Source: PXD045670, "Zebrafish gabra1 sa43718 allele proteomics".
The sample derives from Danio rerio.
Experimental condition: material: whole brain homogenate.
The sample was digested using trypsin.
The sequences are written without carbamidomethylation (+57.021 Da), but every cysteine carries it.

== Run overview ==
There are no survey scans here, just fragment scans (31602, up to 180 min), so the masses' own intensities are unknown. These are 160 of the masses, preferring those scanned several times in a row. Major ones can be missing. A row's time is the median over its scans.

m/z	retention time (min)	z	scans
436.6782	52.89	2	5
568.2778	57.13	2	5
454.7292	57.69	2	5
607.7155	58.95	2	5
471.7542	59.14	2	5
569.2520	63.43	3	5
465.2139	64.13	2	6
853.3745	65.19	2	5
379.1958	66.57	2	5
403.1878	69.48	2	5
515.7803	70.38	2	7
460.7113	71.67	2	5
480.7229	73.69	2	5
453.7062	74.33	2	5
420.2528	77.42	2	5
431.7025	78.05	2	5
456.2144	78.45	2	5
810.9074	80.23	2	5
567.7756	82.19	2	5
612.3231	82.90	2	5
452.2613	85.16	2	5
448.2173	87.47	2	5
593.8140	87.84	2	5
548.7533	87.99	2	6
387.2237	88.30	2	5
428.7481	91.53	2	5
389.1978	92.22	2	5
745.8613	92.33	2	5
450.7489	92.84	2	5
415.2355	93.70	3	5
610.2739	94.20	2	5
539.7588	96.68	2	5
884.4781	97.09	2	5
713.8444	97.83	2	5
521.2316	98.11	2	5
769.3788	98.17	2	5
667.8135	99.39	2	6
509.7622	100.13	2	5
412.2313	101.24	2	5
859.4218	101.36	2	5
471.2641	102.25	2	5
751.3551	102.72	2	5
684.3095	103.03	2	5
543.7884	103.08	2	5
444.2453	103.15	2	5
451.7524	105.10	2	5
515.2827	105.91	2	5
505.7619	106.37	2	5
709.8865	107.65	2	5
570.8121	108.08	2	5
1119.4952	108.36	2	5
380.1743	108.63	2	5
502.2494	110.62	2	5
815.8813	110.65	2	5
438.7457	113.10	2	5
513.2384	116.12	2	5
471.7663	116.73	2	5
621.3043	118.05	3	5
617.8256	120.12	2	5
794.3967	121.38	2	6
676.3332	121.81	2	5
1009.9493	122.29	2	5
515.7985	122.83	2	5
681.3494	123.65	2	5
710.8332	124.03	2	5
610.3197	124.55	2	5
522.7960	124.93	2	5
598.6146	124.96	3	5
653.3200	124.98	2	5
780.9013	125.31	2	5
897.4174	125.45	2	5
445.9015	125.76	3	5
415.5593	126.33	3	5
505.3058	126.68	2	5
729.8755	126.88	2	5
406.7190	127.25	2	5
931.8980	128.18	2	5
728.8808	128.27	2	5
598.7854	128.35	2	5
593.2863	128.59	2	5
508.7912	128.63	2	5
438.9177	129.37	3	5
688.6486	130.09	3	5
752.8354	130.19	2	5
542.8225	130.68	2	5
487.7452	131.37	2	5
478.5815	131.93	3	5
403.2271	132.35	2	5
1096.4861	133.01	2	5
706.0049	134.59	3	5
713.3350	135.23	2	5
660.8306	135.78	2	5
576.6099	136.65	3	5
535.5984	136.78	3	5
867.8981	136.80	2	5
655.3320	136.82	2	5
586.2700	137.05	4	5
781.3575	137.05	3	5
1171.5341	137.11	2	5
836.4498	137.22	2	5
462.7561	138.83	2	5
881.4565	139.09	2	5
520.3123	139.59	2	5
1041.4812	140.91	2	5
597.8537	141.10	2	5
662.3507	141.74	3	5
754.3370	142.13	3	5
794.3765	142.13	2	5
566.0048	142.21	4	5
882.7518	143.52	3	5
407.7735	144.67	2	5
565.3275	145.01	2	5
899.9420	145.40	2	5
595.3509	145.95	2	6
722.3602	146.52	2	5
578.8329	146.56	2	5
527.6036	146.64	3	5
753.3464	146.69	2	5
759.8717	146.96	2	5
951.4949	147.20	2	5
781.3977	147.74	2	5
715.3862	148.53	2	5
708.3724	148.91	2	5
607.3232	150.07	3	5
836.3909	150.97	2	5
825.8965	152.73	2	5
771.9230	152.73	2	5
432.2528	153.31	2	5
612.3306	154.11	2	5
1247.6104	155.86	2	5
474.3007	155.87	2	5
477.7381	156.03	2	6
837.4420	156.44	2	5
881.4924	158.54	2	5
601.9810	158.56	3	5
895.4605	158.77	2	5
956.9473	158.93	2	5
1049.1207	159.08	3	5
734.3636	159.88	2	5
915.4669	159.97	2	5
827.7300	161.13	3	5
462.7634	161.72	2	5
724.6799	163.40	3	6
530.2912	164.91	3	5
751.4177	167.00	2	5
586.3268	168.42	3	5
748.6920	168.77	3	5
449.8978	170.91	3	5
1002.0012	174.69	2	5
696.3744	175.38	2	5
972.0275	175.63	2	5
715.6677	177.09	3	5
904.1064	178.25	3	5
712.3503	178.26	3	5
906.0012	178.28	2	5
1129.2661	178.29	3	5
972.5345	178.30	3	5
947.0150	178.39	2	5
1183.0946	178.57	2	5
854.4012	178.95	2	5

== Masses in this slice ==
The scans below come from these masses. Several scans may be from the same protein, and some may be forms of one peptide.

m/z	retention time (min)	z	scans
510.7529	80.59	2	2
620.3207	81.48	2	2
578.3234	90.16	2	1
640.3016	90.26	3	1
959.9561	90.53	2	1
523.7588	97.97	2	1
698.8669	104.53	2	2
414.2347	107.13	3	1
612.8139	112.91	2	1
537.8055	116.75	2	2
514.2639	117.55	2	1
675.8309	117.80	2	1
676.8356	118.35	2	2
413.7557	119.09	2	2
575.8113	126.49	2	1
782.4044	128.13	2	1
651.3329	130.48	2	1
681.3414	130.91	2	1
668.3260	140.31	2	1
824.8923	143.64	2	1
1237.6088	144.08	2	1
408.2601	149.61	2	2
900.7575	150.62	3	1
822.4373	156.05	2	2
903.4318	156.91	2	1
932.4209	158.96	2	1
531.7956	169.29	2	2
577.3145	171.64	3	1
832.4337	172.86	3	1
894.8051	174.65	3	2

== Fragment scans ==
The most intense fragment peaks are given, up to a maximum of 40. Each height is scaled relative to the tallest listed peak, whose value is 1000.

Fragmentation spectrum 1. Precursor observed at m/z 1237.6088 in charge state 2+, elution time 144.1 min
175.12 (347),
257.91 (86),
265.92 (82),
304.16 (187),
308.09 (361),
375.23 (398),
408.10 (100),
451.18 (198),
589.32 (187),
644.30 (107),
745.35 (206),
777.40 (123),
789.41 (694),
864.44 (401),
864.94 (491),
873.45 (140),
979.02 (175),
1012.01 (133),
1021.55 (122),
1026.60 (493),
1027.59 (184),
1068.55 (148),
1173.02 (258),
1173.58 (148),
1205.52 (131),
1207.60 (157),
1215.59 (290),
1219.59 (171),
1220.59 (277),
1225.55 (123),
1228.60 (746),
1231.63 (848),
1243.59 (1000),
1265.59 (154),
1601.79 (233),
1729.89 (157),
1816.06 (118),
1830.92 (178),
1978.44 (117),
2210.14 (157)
Match: ETSLGQTRPASDYPLITPNEER (prob. 90%)
Ions assigned: 1243.59 -> b12+ | 1231.63 -> y10+ | 1228.60 -> precursor-H2O++ | 175.12 -> y1+ | 1215.59 -> a12+ | 1601.79 -> y14+ | 745.35 -> y6+ | 304.16 -> y2+ | 1830.92 -> b17+ | 1729.89 -> b16+ | 1068.55 -> y9+ | 873.45 -> b8+ | 644.30 -> y5+

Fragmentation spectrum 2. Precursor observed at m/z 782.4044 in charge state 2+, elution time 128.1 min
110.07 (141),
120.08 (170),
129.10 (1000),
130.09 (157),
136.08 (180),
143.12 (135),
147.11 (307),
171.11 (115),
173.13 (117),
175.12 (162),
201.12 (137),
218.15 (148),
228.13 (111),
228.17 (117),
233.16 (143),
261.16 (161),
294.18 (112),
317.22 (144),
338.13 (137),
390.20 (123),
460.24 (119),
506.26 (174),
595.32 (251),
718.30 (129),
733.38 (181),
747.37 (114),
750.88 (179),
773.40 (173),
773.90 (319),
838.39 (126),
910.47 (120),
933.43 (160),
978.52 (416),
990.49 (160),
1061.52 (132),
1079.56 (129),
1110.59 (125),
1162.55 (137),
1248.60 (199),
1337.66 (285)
Match: FLEIKGDDQLSGNK (prob. 90%)
Ions assigned: 129.10 -> y1-H2O+ | 773.90 -> precursor-NH3++ | 147.11 -> y1+ | 773.40 -> precursor-H2O++ | 120.08 -> Imm-F | 261.16 -> b2+ | 933.43 -> y9+ | 130.09 -> y1-NH3+ | 233.16 -> a2+ | 1061.52 -> y10+ | 390.20 -> b3+

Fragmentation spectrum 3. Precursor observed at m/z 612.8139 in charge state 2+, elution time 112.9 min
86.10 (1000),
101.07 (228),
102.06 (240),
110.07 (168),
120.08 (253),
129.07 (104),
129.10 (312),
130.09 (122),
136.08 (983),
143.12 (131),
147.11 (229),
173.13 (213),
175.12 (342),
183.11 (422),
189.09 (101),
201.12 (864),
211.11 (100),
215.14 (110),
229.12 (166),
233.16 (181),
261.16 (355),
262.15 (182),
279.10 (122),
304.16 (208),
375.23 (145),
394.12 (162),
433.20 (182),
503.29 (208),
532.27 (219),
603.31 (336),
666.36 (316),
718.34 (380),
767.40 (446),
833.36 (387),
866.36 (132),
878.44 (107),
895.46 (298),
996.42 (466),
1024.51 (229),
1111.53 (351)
Match: ISEQTYQLSR (prob. 99%)
Ions assigned: 86.10 -> Imm-L/I | 136.08 -> Imm-Y | 201.12 -> b2+ | 767.40 -> y6+ | 183.11 -> b2-H2O+ | 833.36 -> b7-NH3+ | 1111.53 -> y9+ | 175.12 -> y1+ | 666.36 -> y5+ | 895.46 -> y7+ | 102.06 -> Imm-E | 1024.51 -> y8+ | 101.07 -> Imm-Q | 173.13 -> a2+ | 503.29 -> y4+ | 262.15 -> y2+ | 375.23 -> y3+ | 878.44 -> y7-NH3+
Another precursor seems to contribute: EVYDDAVEER (2+), giving 229.12 -> b2+ | 304.16 -> y2+ | 433.20 -> y3+ | 532.27 -> y4+ | 603.31 -> y5+ | 718.34 -> y6+ | 996.42 -> y8+

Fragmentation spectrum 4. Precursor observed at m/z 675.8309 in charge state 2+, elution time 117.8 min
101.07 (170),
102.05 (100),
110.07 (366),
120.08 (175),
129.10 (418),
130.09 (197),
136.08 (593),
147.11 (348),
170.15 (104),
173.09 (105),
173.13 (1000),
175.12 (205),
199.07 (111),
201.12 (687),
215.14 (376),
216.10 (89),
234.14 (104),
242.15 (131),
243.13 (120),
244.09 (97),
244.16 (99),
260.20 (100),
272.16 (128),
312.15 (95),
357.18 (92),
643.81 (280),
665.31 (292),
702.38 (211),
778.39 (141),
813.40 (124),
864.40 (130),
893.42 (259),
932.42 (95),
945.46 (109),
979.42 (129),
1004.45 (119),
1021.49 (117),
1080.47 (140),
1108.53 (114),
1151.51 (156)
Match: ELYDQGGEQAIK (prob. 90%)
Ions assigned: 136.08 -> Imm-Y | 129.10 -> y1-H2O+ | 215.14 -> a2+ | 147.11 -> y1+ | 702.38 -> y7+ | 130.09 -> y1-NH3+ | 101.07 -> Imm-Q | 243.13 -> b2+ | 1108.53 -> y10+ | 945.46 -> y9+ | 102.05 -> a1+ | 260.20 -> y2+ | 244.09 -> internal GGE

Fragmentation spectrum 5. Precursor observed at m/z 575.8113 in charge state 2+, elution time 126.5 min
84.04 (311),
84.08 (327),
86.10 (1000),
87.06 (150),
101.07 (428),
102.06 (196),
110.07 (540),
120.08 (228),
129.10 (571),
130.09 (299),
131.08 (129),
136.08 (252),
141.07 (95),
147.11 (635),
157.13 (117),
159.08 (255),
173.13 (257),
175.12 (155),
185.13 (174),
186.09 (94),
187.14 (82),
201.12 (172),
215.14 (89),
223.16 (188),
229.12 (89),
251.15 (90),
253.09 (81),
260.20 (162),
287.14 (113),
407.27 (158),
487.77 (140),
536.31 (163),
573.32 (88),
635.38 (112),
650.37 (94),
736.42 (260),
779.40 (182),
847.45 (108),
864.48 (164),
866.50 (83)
Match: TGQQTVEFLK (prob. 99%)
Ions assigned: 86.10 -> Imm-L/I | 147.11 -> y1+ | 129.10 -> y1-H2O+ | 101.07 -> Imm-Q | 84.08 -> Imm-K-NH3 | 84.04 -> Imm-E-H2O | 130.09 -> y1-NH3+ | 736.42 -> y6+ | 173.13 -> internal TV-CO | 159.08 -> b2+ | 120.08 -> Imm-F | 102.06 -> Imm-E | 201.12 -> internal TV | 864.48 -> y7+ | 536.31 -> y4+ | 260.20 -> y2+ | 407.27 -> y3+ | 487.77 -> y8-H2O++ | 131.08 -> a2+ | 287.14 -> b3+ | 635.38 -> y5+ | 847.45 -> y7-NH3+ | 141.07 -> b2-H2O+ | 186.09 -> internal GQ | 229.12 -> internal VE

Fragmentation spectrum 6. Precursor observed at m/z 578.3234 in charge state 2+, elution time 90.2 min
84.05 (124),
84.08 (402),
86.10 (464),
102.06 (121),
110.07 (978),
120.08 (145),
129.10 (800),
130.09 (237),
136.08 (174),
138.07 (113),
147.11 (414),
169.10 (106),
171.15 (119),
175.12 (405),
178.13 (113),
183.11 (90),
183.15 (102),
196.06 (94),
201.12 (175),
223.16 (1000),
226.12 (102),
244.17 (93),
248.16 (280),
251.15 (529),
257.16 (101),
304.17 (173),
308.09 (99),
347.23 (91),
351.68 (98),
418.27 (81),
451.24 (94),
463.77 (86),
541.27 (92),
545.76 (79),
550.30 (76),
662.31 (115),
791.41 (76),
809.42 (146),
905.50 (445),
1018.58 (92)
Match: HIAEVSTAVTK (prob. 99%)
Ions assigned: 223.16 -> a2+ | 110.07 -> Imm-H | 129.10 -> y1-H2O+ | 251.15 -> b2+ | 86.10 -> Imm-L/I | 905.50 -> y9+ | 147.11 -> y1+ | 84.08 -> Imm-K-NH3 | 248.16 -> y2+ | 130.09 -> y1-NH3+ | 201.12 -> internal VT | 809.42 -> b8+ | 84.05 -> Imm-E-H2O | 102.06 -> Imm-E | 451.24 -> b4+ | 1018.58 -> y10+ | 347.23 -> y3+ | 183.11 -> internal VT-H2O | 418.27 -> y4+ | 791.41 -> b8-H2O+ | 550.30 -> b5+

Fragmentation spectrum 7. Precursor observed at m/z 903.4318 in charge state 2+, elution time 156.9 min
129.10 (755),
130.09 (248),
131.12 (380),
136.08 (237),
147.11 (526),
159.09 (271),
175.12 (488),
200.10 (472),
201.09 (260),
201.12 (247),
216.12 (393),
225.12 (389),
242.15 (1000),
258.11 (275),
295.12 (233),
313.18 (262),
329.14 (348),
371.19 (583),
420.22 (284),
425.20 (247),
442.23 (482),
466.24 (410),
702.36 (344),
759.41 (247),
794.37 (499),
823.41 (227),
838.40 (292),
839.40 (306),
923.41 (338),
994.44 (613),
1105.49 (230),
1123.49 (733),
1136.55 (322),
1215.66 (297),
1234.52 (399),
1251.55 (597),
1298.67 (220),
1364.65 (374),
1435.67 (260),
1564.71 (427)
Match: LQEALQEAESSAESWK (prob. 99%)
Ions assigned: 242.15 -> b2+ | 129.10 -> y1-H2O+ | 1123.49 -> y10+ | 994.44 -> y9+ | 1251.55 -> y11+ | 371.19 -> b3+ | 147.11 -> y1+ | 794.37 -> y7+ | 442.23 -> b4+ | 1564.71 -> y14+ | 1234.52 -> y11-NH3+ | 225.12 -> b2-NH3+ | 329.14 -> internal QEA | 923.41 -> y8+ | 420.22 -> y3+ | 258.11 -> internal QE | 159.09 -> Imm-W | 313.18 -> internal ALQ | 1435.67 -> y13+ | 201.09 -> internal EA | 130.09 -> y1-NH3+ | 425.20 -> b4-NH3+ | 1105.49 -> y10-H2O+

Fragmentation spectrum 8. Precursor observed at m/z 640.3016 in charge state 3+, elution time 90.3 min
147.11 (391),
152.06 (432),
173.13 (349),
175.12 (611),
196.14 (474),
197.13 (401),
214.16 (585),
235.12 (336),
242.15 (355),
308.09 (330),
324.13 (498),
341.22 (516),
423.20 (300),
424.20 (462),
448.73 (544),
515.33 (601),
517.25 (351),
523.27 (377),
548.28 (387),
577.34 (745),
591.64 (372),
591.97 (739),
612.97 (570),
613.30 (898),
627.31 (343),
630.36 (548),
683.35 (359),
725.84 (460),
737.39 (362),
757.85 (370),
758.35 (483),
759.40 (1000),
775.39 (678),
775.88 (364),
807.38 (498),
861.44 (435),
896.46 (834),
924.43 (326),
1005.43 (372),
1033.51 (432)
Match: QLVM(+15.99)NHM(+15.99)HHEDQLVR (prob. 90%)
Ions assigned: 759.40 -> y6+ | 896.46 -> y7+ | 175.12 -> y1+ | 515.33 -> y4+ | 214.16 -> a2+ | 630.36 -> y5+ | 448.73 -> y7++ | 341.22 -> b3+ | 242.15 -> b2+

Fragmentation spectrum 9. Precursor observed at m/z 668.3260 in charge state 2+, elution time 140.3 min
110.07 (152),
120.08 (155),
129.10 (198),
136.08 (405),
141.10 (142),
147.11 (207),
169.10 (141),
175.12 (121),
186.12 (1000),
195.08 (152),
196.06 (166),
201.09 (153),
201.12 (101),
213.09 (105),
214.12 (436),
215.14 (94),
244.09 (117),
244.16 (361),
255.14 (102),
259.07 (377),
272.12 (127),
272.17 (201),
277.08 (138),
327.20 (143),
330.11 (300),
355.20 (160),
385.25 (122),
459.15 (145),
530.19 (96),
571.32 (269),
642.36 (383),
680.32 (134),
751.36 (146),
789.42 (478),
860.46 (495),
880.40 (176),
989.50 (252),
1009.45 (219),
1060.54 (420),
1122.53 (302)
Match: NVLEEASGYEPK (prob. 99%)
Ions assigned: 186.12 -> a2+ | 214.12 -> b2+ | 136.08 -> Imm-Y | 244.16 -> y2+ | 1122.53 -> y10+ | 1009.45 -> y9+ | 147.11 -> y1+ | 129.10 -> y1-H2O+ | 880.40 -> y8+ | 355.20 -> y3-H2O+ | 751.36 -> y7+ | 327.20 -> b3+ | 680.32 -> y6+
Another precursor seems to contribute: EM(+15.99)AEAFAGEIPR (2+), giving 175.12 -> y1+ | 272.17 -> y2+ | 277.08 -> b2+ | 385.25 -> y3+ | 571.32 -> y5+ | 642.36 -> y6+ | 789.42 -> y7+ | 860.46 -> y8+ | 989.50 -> y9+ | 1060.54 -> y10+

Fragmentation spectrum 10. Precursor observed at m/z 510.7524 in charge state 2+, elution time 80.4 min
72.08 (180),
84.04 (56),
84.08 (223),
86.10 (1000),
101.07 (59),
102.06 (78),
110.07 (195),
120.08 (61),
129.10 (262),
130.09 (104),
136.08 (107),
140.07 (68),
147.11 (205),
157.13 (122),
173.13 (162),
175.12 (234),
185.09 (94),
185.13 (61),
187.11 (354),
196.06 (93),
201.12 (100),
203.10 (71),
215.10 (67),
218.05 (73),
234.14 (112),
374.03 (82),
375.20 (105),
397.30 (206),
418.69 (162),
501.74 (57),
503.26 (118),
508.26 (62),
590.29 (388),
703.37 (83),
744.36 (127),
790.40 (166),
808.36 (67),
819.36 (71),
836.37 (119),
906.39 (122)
Match: ETSLSQAER (prob. 99%)
Ions assigned: 86.10 -> Imm-L/I | 590.29 -> y5+ | 175.12 -> y1+ | 790.40 -> y7+ | 503.26 -> y4+ | 375.20 -> y3+ | 703.37 -> y6+ | 102.06 -> a1+ | 203.10 -> a2+ | 101.07 -> Imm-Q | 501.74 -> precursor-H2O++ | 84.04 -> Imm-E-H2O

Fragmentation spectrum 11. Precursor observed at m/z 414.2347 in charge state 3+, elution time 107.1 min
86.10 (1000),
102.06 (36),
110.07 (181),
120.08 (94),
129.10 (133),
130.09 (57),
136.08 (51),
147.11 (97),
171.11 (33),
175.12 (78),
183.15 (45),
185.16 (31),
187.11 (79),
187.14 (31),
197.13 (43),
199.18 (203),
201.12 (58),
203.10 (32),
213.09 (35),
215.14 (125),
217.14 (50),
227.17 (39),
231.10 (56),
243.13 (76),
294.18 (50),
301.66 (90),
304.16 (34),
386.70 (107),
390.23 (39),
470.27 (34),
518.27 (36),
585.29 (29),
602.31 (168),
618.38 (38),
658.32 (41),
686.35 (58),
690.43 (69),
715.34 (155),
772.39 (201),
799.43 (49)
Match: IEIIPNKEER (prob. 55%); IELIPDQKER (prob. 35%)
Ions assigned, taking the likeliest candidate: 86.10 -> Imm-L/I | 199.18 -> internal II-CO | 772.39 -> y6+ | 215.14 -> a2+ | 386.70 -> y6++ | 175.12 -> y1+ | 243.13 -> b2+ | 658.32 -> y5-NH3+ | 227.17 -> internal II | 102.06 -> Imm-E | 304.16 -> y2+

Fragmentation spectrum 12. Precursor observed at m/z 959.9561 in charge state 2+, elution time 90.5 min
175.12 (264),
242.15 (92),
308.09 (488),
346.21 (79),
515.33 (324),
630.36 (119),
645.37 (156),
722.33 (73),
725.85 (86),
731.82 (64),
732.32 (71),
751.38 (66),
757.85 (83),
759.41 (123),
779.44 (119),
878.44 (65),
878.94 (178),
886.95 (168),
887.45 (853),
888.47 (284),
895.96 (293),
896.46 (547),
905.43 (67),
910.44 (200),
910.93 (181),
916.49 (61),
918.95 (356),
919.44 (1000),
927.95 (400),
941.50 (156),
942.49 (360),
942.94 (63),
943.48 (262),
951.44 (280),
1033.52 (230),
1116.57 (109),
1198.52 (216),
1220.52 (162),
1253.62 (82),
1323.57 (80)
Same neutral mass as scan 8, in a different charge state and at about the same time. Recurring here: that scan's b2+, y1+, y4+, y5+, y6+ and y7+.
Match: QLVM(+15.99)NHM(+15.99)HHEDQLVR (prob. 99%)
Ions assigned: 896.46 -> y7+ | 515.33 -> y4+ | 951.44 -> precursor-NH3++ | 175.12 -> y1+ | 1033.52 -> y8+ | 759.41 -> y6+ | 630.36 -> y5+ | 242.15 -> b2+ | 1253.62 -> y10-CH4SO+ | 722.33 -> b6-NH3+ | 878.44 -> y7-H2O+

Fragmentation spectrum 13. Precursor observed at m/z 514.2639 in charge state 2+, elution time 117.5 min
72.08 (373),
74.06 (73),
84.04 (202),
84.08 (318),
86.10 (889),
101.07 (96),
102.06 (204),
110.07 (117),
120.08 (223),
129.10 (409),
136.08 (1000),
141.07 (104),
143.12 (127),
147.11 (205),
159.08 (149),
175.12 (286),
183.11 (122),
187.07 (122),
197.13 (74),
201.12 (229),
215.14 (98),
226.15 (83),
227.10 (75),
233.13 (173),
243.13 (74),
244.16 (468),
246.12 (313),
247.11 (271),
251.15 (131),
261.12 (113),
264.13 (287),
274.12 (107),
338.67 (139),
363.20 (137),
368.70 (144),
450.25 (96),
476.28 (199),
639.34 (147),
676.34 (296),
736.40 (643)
Match: QYPYISTR (prob. 99%)
Ions assigned: 136.08 -> Imm-Y | 86.10 -> Imm-L/I | 736.40 -> y6+ | 264.13 -> a2+ | 175.12 -> y1+ | 201.12 -> internal IS | 84.04 -> Imm-Q-NH3 | 476.28 -> y4+ | 233.13 -> internal YP-CO | 639.34 -> y5+ | 368.70 -> y6++ | 363.20 -> y3+ | 183.11 -> internal IS-H2O | 261.12 -> internal YP | 274.12 -> b2-H2O+ | 101.07 -> a1+ | 74.06 -> Imm-T

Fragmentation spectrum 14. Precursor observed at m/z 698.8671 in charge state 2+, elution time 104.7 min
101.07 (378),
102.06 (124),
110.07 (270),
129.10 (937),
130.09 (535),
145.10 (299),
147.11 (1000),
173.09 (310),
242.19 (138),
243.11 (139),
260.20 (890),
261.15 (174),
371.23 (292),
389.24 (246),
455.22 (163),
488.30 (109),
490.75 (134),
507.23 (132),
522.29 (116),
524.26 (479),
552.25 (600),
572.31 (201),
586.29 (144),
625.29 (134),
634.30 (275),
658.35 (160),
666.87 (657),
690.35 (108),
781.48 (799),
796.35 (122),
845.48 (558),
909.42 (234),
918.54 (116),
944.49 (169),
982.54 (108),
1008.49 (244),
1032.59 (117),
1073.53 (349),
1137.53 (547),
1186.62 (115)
Match: TAQNHPM(+15.99)LVELK (prob. 99%)
Ions assigned: 147.11 -> y1+ | 129.10 -> y1-H2O+ | 260.20 -> y2+ | 781.48 -> y7-CH4SO+ | 666.87 -> precursor-CH4SO++ | 552.25 -> b5+ | 845.48 -> y7+ | 1137.53 -> b10+ | 130.09 -> y1-NH3+ | 524.26 -> a5+ | 101.07 -> Imm-Q | 1073.53 -> b10-CH4SO+ | 173.09 -> b2+ | 145.10 -> a2+ | 371.23 -> y3-H2O+ | 110.07 -> Imm-H | 389.24 -> y3+ | 1008.49 -> b9+ | 909.42 -> b8+ | 944.49 -> b9-CH4SO+ | 455.22 -> b8++ | 586.29 -> internal PM(+15.99)LVE | 243.11 -> internal QN | 242.19 -> y2-H2O+ | 102.06 -> Imm-E | 796.35 -> b7+ | 918.54 -> y8-CH4SO+ | 1186.62 -> b11-CH4SO+ | 488.30 -> y4+ | 982.54 -> y8+ | 690.35 -> precursor-NH3++

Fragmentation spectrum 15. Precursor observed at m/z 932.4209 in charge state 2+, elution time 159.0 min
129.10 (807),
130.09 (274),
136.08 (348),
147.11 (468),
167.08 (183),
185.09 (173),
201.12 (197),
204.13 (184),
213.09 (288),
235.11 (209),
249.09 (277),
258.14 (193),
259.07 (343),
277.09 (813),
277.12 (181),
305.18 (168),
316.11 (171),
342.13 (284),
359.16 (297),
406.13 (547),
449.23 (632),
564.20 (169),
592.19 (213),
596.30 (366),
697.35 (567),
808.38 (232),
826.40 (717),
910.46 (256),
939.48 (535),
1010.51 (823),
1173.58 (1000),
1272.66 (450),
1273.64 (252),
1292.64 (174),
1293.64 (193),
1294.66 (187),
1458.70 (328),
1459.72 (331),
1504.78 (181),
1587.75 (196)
Match: M(+15.99)EEGEVYAIETFGSTGK (prob. 99%)
Ions assigned: 1173.58 -> y11+ | 1010.51 -> y10+ | 277.09 -> b2+ | 129.10 -> y1-H2O+ | 826.40 -> y8+ | 449.23 -> y5+ | 697.35 -> y7+ | 406.13 -> b3+ | 939.48 -> y9+ | 147.11 -> y1+ | 1272.66 -> y12+ | 596.30 -> y6+ | 136.08 -> Imm-Y | 259.07 -> b2-H2O+ | 1458.70 -> y14+ | 213.09 -> b2-CH4SO+ | 342.13 -> b3-CH4SO+ | 249.09 -> a2+ | 130.09 -> y1-NH3+ | 808.38 -> y8-H2O+ | 592.19 -> b5+ | 235.11 -> internal YA | 1587.75 -> y15+ | 204.13 -> y2+ | 316.11 -> internal EEG | 564.20 -> a5+ | 305.18 -> y3+

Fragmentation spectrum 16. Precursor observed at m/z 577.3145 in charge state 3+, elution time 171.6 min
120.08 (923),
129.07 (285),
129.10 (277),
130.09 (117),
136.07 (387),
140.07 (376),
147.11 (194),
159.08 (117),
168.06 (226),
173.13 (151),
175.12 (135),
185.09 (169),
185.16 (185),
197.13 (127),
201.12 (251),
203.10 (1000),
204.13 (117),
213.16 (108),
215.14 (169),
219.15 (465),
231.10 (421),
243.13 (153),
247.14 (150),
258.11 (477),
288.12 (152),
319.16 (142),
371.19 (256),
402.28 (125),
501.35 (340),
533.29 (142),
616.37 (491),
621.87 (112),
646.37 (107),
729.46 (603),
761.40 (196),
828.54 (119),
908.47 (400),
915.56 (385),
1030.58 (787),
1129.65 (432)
Match: NILTEEDRLAIDSLK (prob. 60%); none of these (prob. 40%)
Ions assigned: 1030.58 -> y9+ | 915.56 -> y8+ | 129.10 -> y1-H2O+ | 147.11 -> y1+ | 130.09 -> y1-NH3+ | 646.37 -> y6+

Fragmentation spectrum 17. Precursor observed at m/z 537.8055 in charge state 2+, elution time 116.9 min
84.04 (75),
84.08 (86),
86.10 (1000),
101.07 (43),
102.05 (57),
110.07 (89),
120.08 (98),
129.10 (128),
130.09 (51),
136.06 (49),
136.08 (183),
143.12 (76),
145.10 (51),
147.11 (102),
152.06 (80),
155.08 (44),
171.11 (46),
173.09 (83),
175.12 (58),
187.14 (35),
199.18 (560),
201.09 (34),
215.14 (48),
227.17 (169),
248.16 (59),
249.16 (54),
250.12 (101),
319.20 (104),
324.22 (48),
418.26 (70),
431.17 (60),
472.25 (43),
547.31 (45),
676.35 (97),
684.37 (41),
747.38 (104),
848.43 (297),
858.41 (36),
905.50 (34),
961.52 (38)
Match: LLTAEEVATK (prob. 99%)
Ions assigned: 86.10 -> Imm-L/I | 199.18 -> a2+ | 848.43 -> y8+ | 227.17 -> b2+ | 129.10 -> y1-H2O+ | 747.38 -> y7+ | 319.20 -> y3+ | 147.11 -> y1+ | 676.35 -> y6+ | 84.08 -> Imm-K-NH3 | 173.09 -> internal TA | 143.12 -> internal VA-CO | 84.04 -> Imm-E-H2O | 418.26 -> y4+ | 431.17 -> internal TAEE | 248.16 -> y2+ | 102.05 -> Imm-E | 145.10 -> internal TA-CO | 130.09 -> y1-NH3+ | 215.14 -> internal LT | 171.11 -> internal VA | 547.31 -> y5+ | 155.08 -> internal TA-H2O | 472.25 -> y9-H2O++ | 961.52 -> y9+ | 187.14 -> internal LT-CO | 201.09 -> internal AE

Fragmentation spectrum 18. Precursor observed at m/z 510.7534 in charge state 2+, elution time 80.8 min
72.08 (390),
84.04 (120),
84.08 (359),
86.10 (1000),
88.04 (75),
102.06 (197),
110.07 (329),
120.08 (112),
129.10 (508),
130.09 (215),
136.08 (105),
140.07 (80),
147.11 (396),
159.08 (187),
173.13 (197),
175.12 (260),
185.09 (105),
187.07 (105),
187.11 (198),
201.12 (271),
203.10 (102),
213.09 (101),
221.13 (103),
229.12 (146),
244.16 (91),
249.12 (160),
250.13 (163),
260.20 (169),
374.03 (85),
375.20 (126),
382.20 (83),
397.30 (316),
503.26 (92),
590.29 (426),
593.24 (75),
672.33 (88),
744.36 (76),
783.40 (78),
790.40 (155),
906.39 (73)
Same precursor as scan 10 and at about the same time. Recurring here: that scan's y1+, y3+, y4+, y5+ and y7+.
Match: ETSLSQAER (prob. 99%)
Ions assigned: 86.10 -> Imm-L/I | 590.29 -> y5+ | 175.12 -> y1+ | 102.06 -> a1+ | 790.40 -> y7+ | 375.20 -> y3+ | 84.04 -> Imm-E-H2O | 203.10 -> a2+ | 213.09 -> b2-H2O+ | 503.26 -> y4+

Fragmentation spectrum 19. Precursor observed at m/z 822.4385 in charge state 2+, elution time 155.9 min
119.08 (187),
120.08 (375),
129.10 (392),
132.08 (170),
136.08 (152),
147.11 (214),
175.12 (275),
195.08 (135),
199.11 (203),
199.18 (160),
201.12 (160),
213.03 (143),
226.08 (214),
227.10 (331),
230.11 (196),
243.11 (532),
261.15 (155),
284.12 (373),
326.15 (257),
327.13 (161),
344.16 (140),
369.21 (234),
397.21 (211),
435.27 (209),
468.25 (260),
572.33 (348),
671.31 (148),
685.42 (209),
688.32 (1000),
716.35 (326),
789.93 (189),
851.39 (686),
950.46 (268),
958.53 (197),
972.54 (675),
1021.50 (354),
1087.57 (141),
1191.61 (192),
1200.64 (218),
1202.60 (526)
Match: LLPEGLAVYPSQDNK (prob. 99%)
Ions assigned: 688.32 -> y6+ | 851.39 -> y7+ | 129.10 -> y1-H2O+ | 284.12 -> internal PEG | 1021.50 -> y9+ | 950.46 -> y8+ | 468.25 -> internal PEGLA | 147.11 -> y1+ | 397.21 -> internal LPEG | 1191.61 -> y11+ | 199.18 -> a2+ | 261.15 -> y2+ | 136.08 -> Imm-Y | 671.31 -> y6-NH3+

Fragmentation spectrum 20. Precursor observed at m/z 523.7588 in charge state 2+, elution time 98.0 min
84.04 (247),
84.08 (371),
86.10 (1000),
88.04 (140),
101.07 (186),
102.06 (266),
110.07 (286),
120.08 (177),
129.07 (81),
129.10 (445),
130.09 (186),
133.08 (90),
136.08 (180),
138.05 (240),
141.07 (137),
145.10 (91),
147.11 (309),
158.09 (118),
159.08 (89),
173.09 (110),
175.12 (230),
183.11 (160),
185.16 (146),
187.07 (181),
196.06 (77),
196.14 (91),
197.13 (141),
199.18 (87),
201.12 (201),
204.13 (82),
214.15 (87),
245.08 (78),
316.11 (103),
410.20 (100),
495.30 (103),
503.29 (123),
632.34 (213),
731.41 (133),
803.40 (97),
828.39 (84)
Match: ADEVETNLR (prob. 99%)
Ions assigned: 86.10 -> Imm-L/I | 102.06 -> Imm-E | 84.04 -> Imm-E-H2O | 175.12 -> y1+ | 632.34 -> y5+ | 187.07 -> b2+ | 88.04 -> Imm-D | 731.41 -> y6+ | 503.29 -> y4+ | 158.09 -> y1-NH3+ | 316.11 -> b3+ | 159.08 -> a2+

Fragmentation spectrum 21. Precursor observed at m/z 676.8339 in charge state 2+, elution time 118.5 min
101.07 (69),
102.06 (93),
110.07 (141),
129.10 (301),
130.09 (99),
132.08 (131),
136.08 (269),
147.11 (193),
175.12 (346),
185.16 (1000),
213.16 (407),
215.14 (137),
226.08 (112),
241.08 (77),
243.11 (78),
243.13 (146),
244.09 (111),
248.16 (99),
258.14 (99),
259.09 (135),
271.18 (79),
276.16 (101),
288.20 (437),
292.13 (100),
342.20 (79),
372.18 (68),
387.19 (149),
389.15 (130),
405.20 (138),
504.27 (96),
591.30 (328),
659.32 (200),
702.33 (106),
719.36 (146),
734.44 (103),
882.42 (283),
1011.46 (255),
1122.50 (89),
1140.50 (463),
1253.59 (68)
Match: VLEEYQSVEEK (prob. 99%)
Ions assigned: 185.16 -> a2+ | 1140.50 -> y9+ | 213.16 -> b2+ | 591.30 -> y5+ | 129.10 -> y1-H2O+ | 882.42 -> y7+ | 136.08 -> Imm-Y | 1011.46 -> y8+ | 147.11 -> y1+ | 387.19 -> y3-H2O+ | 719.36 -> y6+ | 243.13 -> internal LE | 405.20 -> y3+ | 215.14 -> internal LE-CO | 259.09 -> internal EE | 702.33 -> y6-NH3+ | 276.16 -> y2+ | 292.13 -> internal YQ | 130.09 -> y1-NH3+ | 258.14 -> y2-H2O+ | 504.27 -> y4+ | 102.06 -> Imm-E | 1122.50 -> y9-H2O+ | 342.20 -> b3+ | 241.08 -> internal EE-H2O | 101.07 -> Imm-Q | 372.18 -> internal LEE | 1253.59 -> y10+

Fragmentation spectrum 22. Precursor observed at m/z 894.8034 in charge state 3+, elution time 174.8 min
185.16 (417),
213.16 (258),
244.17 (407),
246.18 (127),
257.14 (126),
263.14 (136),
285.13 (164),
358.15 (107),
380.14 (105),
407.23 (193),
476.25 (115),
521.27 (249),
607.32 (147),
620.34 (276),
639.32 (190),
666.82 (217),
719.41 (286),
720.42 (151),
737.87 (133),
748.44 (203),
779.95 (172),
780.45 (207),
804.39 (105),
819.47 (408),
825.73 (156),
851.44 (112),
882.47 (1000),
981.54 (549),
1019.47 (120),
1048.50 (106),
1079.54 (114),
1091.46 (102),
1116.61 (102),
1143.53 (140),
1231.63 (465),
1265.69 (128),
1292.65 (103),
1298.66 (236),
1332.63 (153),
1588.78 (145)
Match: LVEGVLHAPEADWGNLVYVVNYPK (prob. 99%)
Ions assigned: 882.47 -> y7+ | 981.54 -> y8+ | 1231.63 -> b12+ | 185.16 -> a2+ | 819.47 -> b8+ | 244.17 -> y2+ | 719.41 -> y6+ | 620.34 -> y5+ | 213.16 -> b2+ | 521.27 -> y4+ | 748.44 -> b7+ | 407.23 -> y3+ | 607.32 -> b12-H2O++ | 1588.78 -> b15+ | 263.14 -> internal VY | 737.87 -> b14++ | 1265.69 -> y11+ | 476.25 -> internal YVVN | 851.44 -> b16++ | 358.15 -> internal WGN | 1116.61 -> b11+

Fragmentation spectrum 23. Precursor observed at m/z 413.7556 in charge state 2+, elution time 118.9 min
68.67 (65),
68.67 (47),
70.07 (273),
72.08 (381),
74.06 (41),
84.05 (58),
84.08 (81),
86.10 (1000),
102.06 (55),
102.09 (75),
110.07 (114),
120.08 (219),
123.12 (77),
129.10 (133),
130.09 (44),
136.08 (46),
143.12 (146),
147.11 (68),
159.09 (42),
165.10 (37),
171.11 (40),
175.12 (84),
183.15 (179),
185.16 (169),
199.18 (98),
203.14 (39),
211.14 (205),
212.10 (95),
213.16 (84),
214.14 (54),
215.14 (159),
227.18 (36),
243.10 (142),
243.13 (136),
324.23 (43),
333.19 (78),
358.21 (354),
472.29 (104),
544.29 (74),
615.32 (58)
Match: IEIIPNK (prob. 75%); none of these (prob. 25%)
Ions assigned: 86.10 -> Imm-L/I | 358.21 -> y3+ | 70.07 -> Imm-P | 215.14 -> a2+ | 243.13 -> b2+ | 129.10 -> y1-H2O+ | 84.08 -> Imm-K-NH3 | 147.11 -> y1+ | 84.05 -> Imm-E-H2O | 102.06 -> Imm-E | 130.09 -> y1-NH3+ | 324.23 -> internal IIP

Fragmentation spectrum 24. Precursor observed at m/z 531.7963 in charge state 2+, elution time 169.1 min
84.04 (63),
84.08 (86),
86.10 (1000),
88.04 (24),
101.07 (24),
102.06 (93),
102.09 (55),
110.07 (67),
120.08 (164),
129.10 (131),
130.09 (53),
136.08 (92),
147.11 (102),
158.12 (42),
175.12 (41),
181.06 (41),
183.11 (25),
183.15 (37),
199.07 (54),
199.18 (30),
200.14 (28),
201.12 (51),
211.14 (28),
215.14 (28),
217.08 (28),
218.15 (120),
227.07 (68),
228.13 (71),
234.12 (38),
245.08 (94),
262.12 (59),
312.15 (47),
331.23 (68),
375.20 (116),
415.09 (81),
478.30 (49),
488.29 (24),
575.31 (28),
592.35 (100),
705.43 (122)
Match: EDILNFIAK (prob. 99%)
Ions assigned: 86.10 -> Imm-L/I | 120.08 -> Imm-F | 129.10 -> y1-H2O+ | 705.43 -> y6+ | 218.15 -> y2+ | 375.20 -> internal LNF | 147.11 -> y1+ | 592.35 -> y5+ | 245.08 -> b2+ | 102.06 -> a1+ | 84.08 -> Imm-K-NH3 | 228.13 -> internal LN | 227.07 -> b2-H2O+ | 331.23 -> y3+ | 84.04 -> Imm-E-H2O | 262.12 -> internal NF | 130.09 -> y1-NH3+ | 201.12 -> y2-NH3+ | 478.30 -> y4+ | 234.12 -> internal NF-CO | 200.14 -> y2-H2O+ | 575.31 -> y5-NH3+ | 217.08 -> a2+ | 488.29 -> internal ILNF | 88.04 -> Imm-D

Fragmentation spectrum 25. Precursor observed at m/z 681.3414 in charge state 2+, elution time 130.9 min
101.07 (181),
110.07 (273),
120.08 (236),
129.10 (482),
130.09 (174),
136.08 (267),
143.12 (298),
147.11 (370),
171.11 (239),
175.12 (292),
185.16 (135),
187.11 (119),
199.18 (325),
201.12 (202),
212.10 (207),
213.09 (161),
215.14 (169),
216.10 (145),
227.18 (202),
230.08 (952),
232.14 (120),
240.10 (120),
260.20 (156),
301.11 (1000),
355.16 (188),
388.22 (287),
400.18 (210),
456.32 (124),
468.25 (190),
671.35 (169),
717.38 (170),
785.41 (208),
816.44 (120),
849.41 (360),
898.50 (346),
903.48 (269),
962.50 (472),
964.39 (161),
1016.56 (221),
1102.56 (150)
Match: DNAVLAQM(+15.99)LQDK (prob. 90%)
Ions assigned: 301.11 -> b3+ | 230.08 -> b2+ | 129.10 -> y1-H2O+ | 962.50 -> y8+ | 147.11 -> y1+ | 849.41 -> y7+ | 898.50 -> y8-CH4SO+ | 400.18 -> b4+ | 785.41 -> y7-CH4SO+ | 101.07 -> Imm-Q | 130.09 -> y1-NH3+

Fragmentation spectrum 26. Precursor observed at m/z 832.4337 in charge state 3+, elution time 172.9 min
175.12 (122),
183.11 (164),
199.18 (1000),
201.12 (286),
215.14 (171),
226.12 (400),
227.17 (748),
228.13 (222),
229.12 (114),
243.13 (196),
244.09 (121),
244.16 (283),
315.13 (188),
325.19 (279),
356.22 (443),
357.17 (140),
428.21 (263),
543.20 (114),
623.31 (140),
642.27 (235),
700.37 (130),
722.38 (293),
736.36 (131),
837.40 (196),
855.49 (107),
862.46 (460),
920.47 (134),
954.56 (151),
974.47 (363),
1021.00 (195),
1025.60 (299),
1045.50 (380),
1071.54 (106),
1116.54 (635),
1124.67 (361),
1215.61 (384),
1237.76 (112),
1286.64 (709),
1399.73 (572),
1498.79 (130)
Match: LLEVSDDPQVIAVAAHDVGEYVR (prob. 99%)
Ions assigned: 199.18 -> a2+ | 227.17 -> b2+ | 1286.64 -> y12+ | 1116.54 -> y10+ | 1399.73 -> y13+ | 862.46 -> y16++ | 356.22 -> b3+ | 226.12 -> internal PQ | 1215.61 -> y11+ | 1045.50 -> y9+ | 974.47 -> y8+ | 722.38 -> y6+ | 201.12 -> internal EV-CO | 325.19 -> internal PQV | 228.13 -> internal QV | 243.13 -> internal LE | 837.40 -> y7+ | 1021.00 -> y19++ | 215.14 -> internal LE-CO | 623.31 -> y5+ | 700.37 -> y13++ | 1498.79 -> y14+ | 175.12 -> y1+ | 229.12 -> internal EV

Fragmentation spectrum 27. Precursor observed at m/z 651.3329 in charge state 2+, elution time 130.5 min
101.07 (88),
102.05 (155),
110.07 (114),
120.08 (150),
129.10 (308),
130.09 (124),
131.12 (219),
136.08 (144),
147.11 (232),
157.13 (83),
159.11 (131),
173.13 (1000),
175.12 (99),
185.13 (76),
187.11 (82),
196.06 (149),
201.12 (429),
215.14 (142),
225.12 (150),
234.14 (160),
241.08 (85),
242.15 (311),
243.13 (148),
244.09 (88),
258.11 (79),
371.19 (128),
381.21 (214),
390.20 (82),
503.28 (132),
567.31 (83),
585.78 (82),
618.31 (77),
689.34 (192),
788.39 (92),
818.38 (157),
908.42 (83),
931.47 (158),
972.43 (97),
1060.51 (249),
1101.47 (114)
Match: IQELEADLQDK (prob. 99%)
Ions assigned: 242.15 -> b2+ | 129.10 -> y1-H2O+ | 1060.51 -> y9+ | 147.11 -> y1+ | 689.34 -> y6+ | 931.47 -> y8+ | 818.38 -> y7+ | 102.05 -> Imm-E | 225.12 -> b2-NH3+ | 503.28 -> y4+ | 371.19 -> b3+ | 130.09 -> y1-NH3+ | 101.07 -> Imm-Q | 390.20 -> y3+ | 585.78 -> y10-H2O++ | 618.31 -> y5+
Another precursor seems to contribute: SLEEEM(+15.99)SVFSK (2+), giving 201.12 -> b2+ | 234.14 -> y2+ | 381.21 -> y3+ | 567.31 -> y5+ | 972.43 -> y8+ | 1101.47 -> y9+

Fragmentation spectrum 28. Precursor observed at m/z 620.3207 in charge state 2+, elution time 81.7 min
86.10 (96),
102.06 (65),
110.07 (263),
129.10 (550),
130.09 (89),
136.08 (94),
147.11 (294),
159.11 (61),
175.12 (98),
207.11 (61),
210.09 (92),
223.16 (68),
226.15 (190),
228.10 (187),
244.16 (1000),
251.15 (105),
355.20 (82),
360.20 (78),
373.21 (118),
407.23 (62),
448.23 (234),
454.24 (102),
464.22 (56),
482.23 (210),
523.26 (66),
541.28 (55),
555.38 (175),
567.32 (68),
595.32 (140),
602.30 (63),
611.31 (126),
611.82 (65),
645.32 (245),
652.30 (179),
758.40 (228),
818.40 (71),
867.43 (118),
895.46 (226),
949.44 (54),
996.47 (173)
Match: GTSVHISNAEPK (prob. 99%)
Ions assigned: 244.16 -> y2+ | 129.10 -> y1-H2O+ | 147.11 -> y1+ | 110.07 -> Imm-H | 645.32 -> y6+ | 448.23 -> y8++ | 758.40 -> y7+ | 895.46 -> y8+ | 482.23 -> b5+ | 226.15 -> y2-H2O+ | 228.10 -> b3-H2O+ | 996.47 -> b10+ | 595.32 -> b6+ | 373.21 -> y3+ | 867.43 -> b9+ | 251.15 -> internal HI | 454.24 -> a5+ | 86.10 -> Imm-L/I | 130.09 -> y1-NH3+ | 355.20 -> y3-H2O+ | 223.16 -> internal HI-CO | 567.32 -> a6+ | 102.06 -> Imm-E | 464.22 -> b5-H2O+ | 541.28 -> y10++

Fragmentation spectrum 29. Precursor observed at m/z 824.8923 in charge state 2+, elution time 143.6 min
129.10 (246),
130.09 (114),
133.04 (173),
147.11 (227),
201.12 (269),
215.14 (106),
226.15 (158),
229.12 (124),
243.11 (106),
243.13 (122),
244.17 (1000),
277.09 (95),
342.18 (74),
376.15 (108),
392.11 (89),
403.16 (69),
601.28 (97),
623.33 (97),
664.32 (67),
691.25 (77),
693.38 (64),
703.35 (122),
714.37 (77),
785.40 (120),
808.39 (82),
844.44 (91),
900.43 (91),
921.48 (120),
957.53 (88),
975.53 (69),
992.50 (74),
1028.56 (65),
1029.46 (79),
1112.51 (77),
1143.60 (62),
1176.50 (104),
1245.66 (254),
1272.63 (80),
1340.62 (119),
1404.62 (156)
Match: DIM(+15.99)EDAIEDKLDPK picked at isotope +1 (prob. 99%)
Ions assigned: 244.17 -> y2+ | 201.12 -> a2+ | 129.10 -> y1-H2O+ | 147.11 -> y1+ | 226.15 -> y2-H2O+ | 1404.62 -> b12+ | 229.12 -> b2+ | 243.13 -> internal IE | 1340.62 -> b12-CH4SO+ | 130.09 -> y1-NH3+ | 376.15 -> b3+ | 215.14 -> internal IE-CO | 1176.50 -> b10+ | 277.09 -> internal M(+15.99)E | 844.44 -> y7+ | 392.11 -> internal M(+15.99)ED | 957.53 -> y8+ | 1272.63 -> y11+ | 1112.51 -> b10-CH4SO+ | 691.25 -> b6+ | 1028.56 -> y9+ | 1143.60 -> y10+

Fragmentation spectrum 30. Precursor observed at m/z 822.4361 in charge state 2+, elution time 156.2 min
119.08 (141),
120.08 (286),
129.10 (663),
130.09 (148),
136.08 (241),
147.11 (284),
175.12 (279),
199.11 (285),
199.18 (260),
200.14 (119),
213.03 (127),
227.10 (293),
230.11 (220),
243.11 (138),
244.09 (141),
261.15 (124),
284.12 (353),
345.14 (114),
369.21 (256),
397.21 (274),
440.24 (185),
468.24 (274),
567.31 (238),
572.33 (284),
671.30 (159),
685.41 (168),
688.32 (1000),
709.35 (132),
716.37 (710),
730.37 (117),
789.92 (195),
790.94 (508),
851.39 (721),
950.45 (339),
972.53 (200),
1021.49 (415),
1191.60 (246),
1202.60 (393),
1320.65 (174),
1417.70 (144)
The same precursor as scan 19 and at about the same time. The peaks in common include scan 19's y1+, y2+, y6+, y7+, y8+, y9+ and y11+.
Match: LLPEGLAVYPSQDNK (prob. 99%)
Ions assigned: 688.32 -> y6+ | 851.39 -> y7+ | 129.10 -> y1-H2O+ | 1021.49 -> y9+ | 284.12 -> internal PEG | 950.45 -> y8+ | 147.11 -> y1+ | 397.21 -> internal LPEG | 468.24 -> internal PEGLA | 199.18 -> a2+ | 1191.60 -> y11+ | 136.08 -> Imm-Y | 567.31 -> internal PEGLAV | 1320.65 -> y12+ | 671.30 -> y6-NH3+ | 130.09 -> y1-NH3+ | 1417.70 -> y13+ | 709.35 -> y13++ | 261.15 -> y2+

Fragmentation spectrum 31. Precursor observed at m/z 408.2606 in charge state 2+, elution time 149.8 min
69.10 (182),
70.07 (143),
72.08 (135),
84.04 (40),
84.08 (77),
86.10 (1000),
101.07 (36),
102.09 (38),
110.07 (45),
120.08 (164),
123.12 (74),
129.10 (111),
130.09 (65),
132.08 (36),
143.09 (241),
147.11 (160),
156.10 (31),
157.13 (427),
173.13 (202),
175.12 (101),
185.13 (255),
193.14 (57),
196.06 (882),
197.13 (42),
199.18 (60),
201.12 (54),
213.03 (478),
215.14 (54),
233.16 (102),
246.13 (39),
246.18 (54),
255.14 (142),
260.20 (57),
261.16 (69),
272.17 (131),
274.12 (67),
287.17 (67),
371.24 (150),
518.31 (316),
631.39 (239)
Match: ALLFVPR (prob. 99%)
Ions assigned: 86.10 -> Imm-L/I | 157.13 -> a2+ | 518.31 -> y4+ | 185.13 -> b2+ | 631.39 -> y5+ | 120.08 -> Imm-F | 371.24 -> y3+ | 70.07 -> Imm-P | 255.14 -> y2-NH3+ | 72.08 -> Imm-V | 272.17 -> y2+ | 233.16 -> internal LF-CO | 175.12 -> y1+ | 261.16 -> internal LF | 197.13 -> internal VP

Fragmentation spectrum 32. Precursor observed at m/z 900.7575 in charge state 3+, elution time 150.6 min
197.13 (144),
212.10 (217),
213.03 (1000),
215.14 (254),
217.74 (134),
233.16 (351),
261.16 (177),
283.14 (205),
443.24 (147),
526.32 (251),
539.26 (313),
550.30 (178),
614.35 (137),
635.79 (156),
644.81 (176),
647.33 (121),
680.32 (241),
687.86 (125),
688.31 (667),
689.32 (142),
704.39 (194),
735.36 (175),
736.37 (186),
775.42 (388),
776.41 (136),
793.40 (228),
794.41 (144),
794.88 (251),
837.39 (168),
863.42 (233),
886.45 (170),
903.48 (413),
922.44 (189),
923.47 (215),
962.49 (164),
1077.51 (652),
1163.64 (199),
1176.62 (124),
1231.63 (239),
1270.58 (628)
Match: HLQHADFLDPNAAPEDQLPAEEDK (prob. 90%)
Ions assigned: 1077.51 -> b9+ | 1270.58 -> y11+ | 539.26 -> b9++ | 680.32 -> b12++ | 283.14 -> internal PNA | 644.81 -> b11++ | 962.49 -> b8+ | 635.79 -> y11++

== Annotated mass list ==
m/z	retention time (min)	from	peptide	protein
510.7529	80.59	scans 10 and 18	ETSLSQAER	ncbp3
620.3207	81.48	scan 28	GTSVHISNAEPK	tardbpa
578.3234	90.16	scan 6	HIAEVSTAVTK	stxbp1b
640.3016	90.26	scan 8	QLVM(+15.99)NHM(+15.99)HHEDQLVR	atp6v1h
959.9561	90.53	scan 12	QLVM(+15.99)NHM(+15.99)HHEDQLVR	atp6v1h
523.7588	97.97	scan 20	ADEVETNLR	ncbp3
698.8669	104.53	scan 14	TAQNHPM(+15.99)LVELK	lsm4
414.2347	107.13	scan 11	IEIIPNKEER (uncertain)	hsp90aa1.2, if the peptide is right
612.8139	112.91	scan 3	ISEQTYQLSR	stxbp1b
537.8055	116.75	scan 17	LLTAEEVATK	tpm1
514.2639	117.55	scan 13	QYPYISTR	stxbp1b
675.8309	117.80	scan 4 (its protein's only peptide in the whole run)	ELYDQGGEQAIK	dnaja (rests on one peptide)
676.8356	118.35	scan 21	VLEEYQSVEEK	tpm1
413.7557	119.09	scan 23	IEIIPNK (uncertain)	hsp90aa1.2, if the peptide is right
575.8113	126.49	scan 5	TGQQTVEFLK	mrpl9
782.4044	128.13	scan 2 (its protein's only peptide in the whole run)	FLEIKGDDQLSGNK	prcc (rests on one peptide)
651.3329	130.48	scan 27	IQELEADLQDK	homer2
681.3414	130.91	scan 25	DNAVLAQM(+15.99)LQDK	stxbp1b
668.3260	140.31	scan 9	NVLEEASGYEPK	copb2
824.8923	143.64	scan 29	DIM(+15.99)EDAIEDKLDPK picked at isotope +1	stxbp1b
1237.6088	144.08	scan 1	ETSLGQTRPASDYPLITPNEER	copb2
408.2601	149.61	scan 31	ALLFVPR	hsp90aa1.2
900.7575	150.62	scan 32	HLQHADFLDPNAAPEDQLPAEEDK	stxbp1b
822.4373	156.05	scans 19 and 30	LLPEGLAVYPSQDNK	mrpl9
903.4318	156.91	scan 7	LQEALQEAESSAESWK	homer2
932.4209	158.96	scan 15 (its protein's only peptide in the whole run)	M(+15.99)EEGEVYAIETFGSTGK	metap2b (rests on one peptide)
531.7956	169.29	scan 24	EDILNFIAK	dbt
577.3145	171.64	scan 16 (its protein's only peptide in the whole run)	NILTEEDRLAIDSLK (uncertain)	penka, if the peptide is right (rests on one peptide)
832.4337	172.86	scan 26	LLEVSDDPQVIAVAAHDVGEYVR	atp6v1h
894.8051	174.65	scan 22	LVEGVLHAPEADWGNLVYVVNYPK	tardbpa

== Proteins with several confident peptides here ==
- Scans 1 and 9: 2 peptides of Coatomer subunit beta' (copb2, Q6JWU7). These scans cover residues 813-846 of its 934 residues.
- Scans 3, 6, 13, 25, 29 and 32: 6 peptides of Syntaxin-binding protein 1 (stxbp1b, A2BGE0). These scans cover residues 197-208, 295-305, 469-478, 485-506 and 582-605 of its 605 residues.
- Scans 5, 19 and 30: 2 peptides of Large ribosomal subunit protein bL9m (mrpl9, A8E5P5). These scans cover residues 109-123 and 146-155 of its 248 residues.
- Scans 7 and 27: 2 peptides of Homer protein homolog 2 isoform X1 (homer2, A0AC58HTI7). These scans cover residues 193-208 and 249-259 of its 350 residues.
- Scans 8, 12 and 26: 2 peptides of V-type proton ATPase subunit H (atp6v1h, B0R0V8). These scans cover residues 393-415 and 431-445 of its 481 residues.
- Scans 10, 18 and 20: 2 peptides of Nuclear cap-binding protein subunit 3 (ncbp3, Q803E1). These scans cover residues 254-262 and 451-459 of its 694 residues.
- Scans 17 and 21: 2 peptides of Tropomyosin alpha-1 chain isoform X18 (tpm1, A0AB32TJD6). These scans cover residues 60-80 of its 326 residues.
- Scans 22 and 28: 2 peptides of TAR DNA binding protein, like isoform X1 (tardbpa, A0AC58IJ45). These scans cover residues 57-80 and 258-269 of its 401 residues.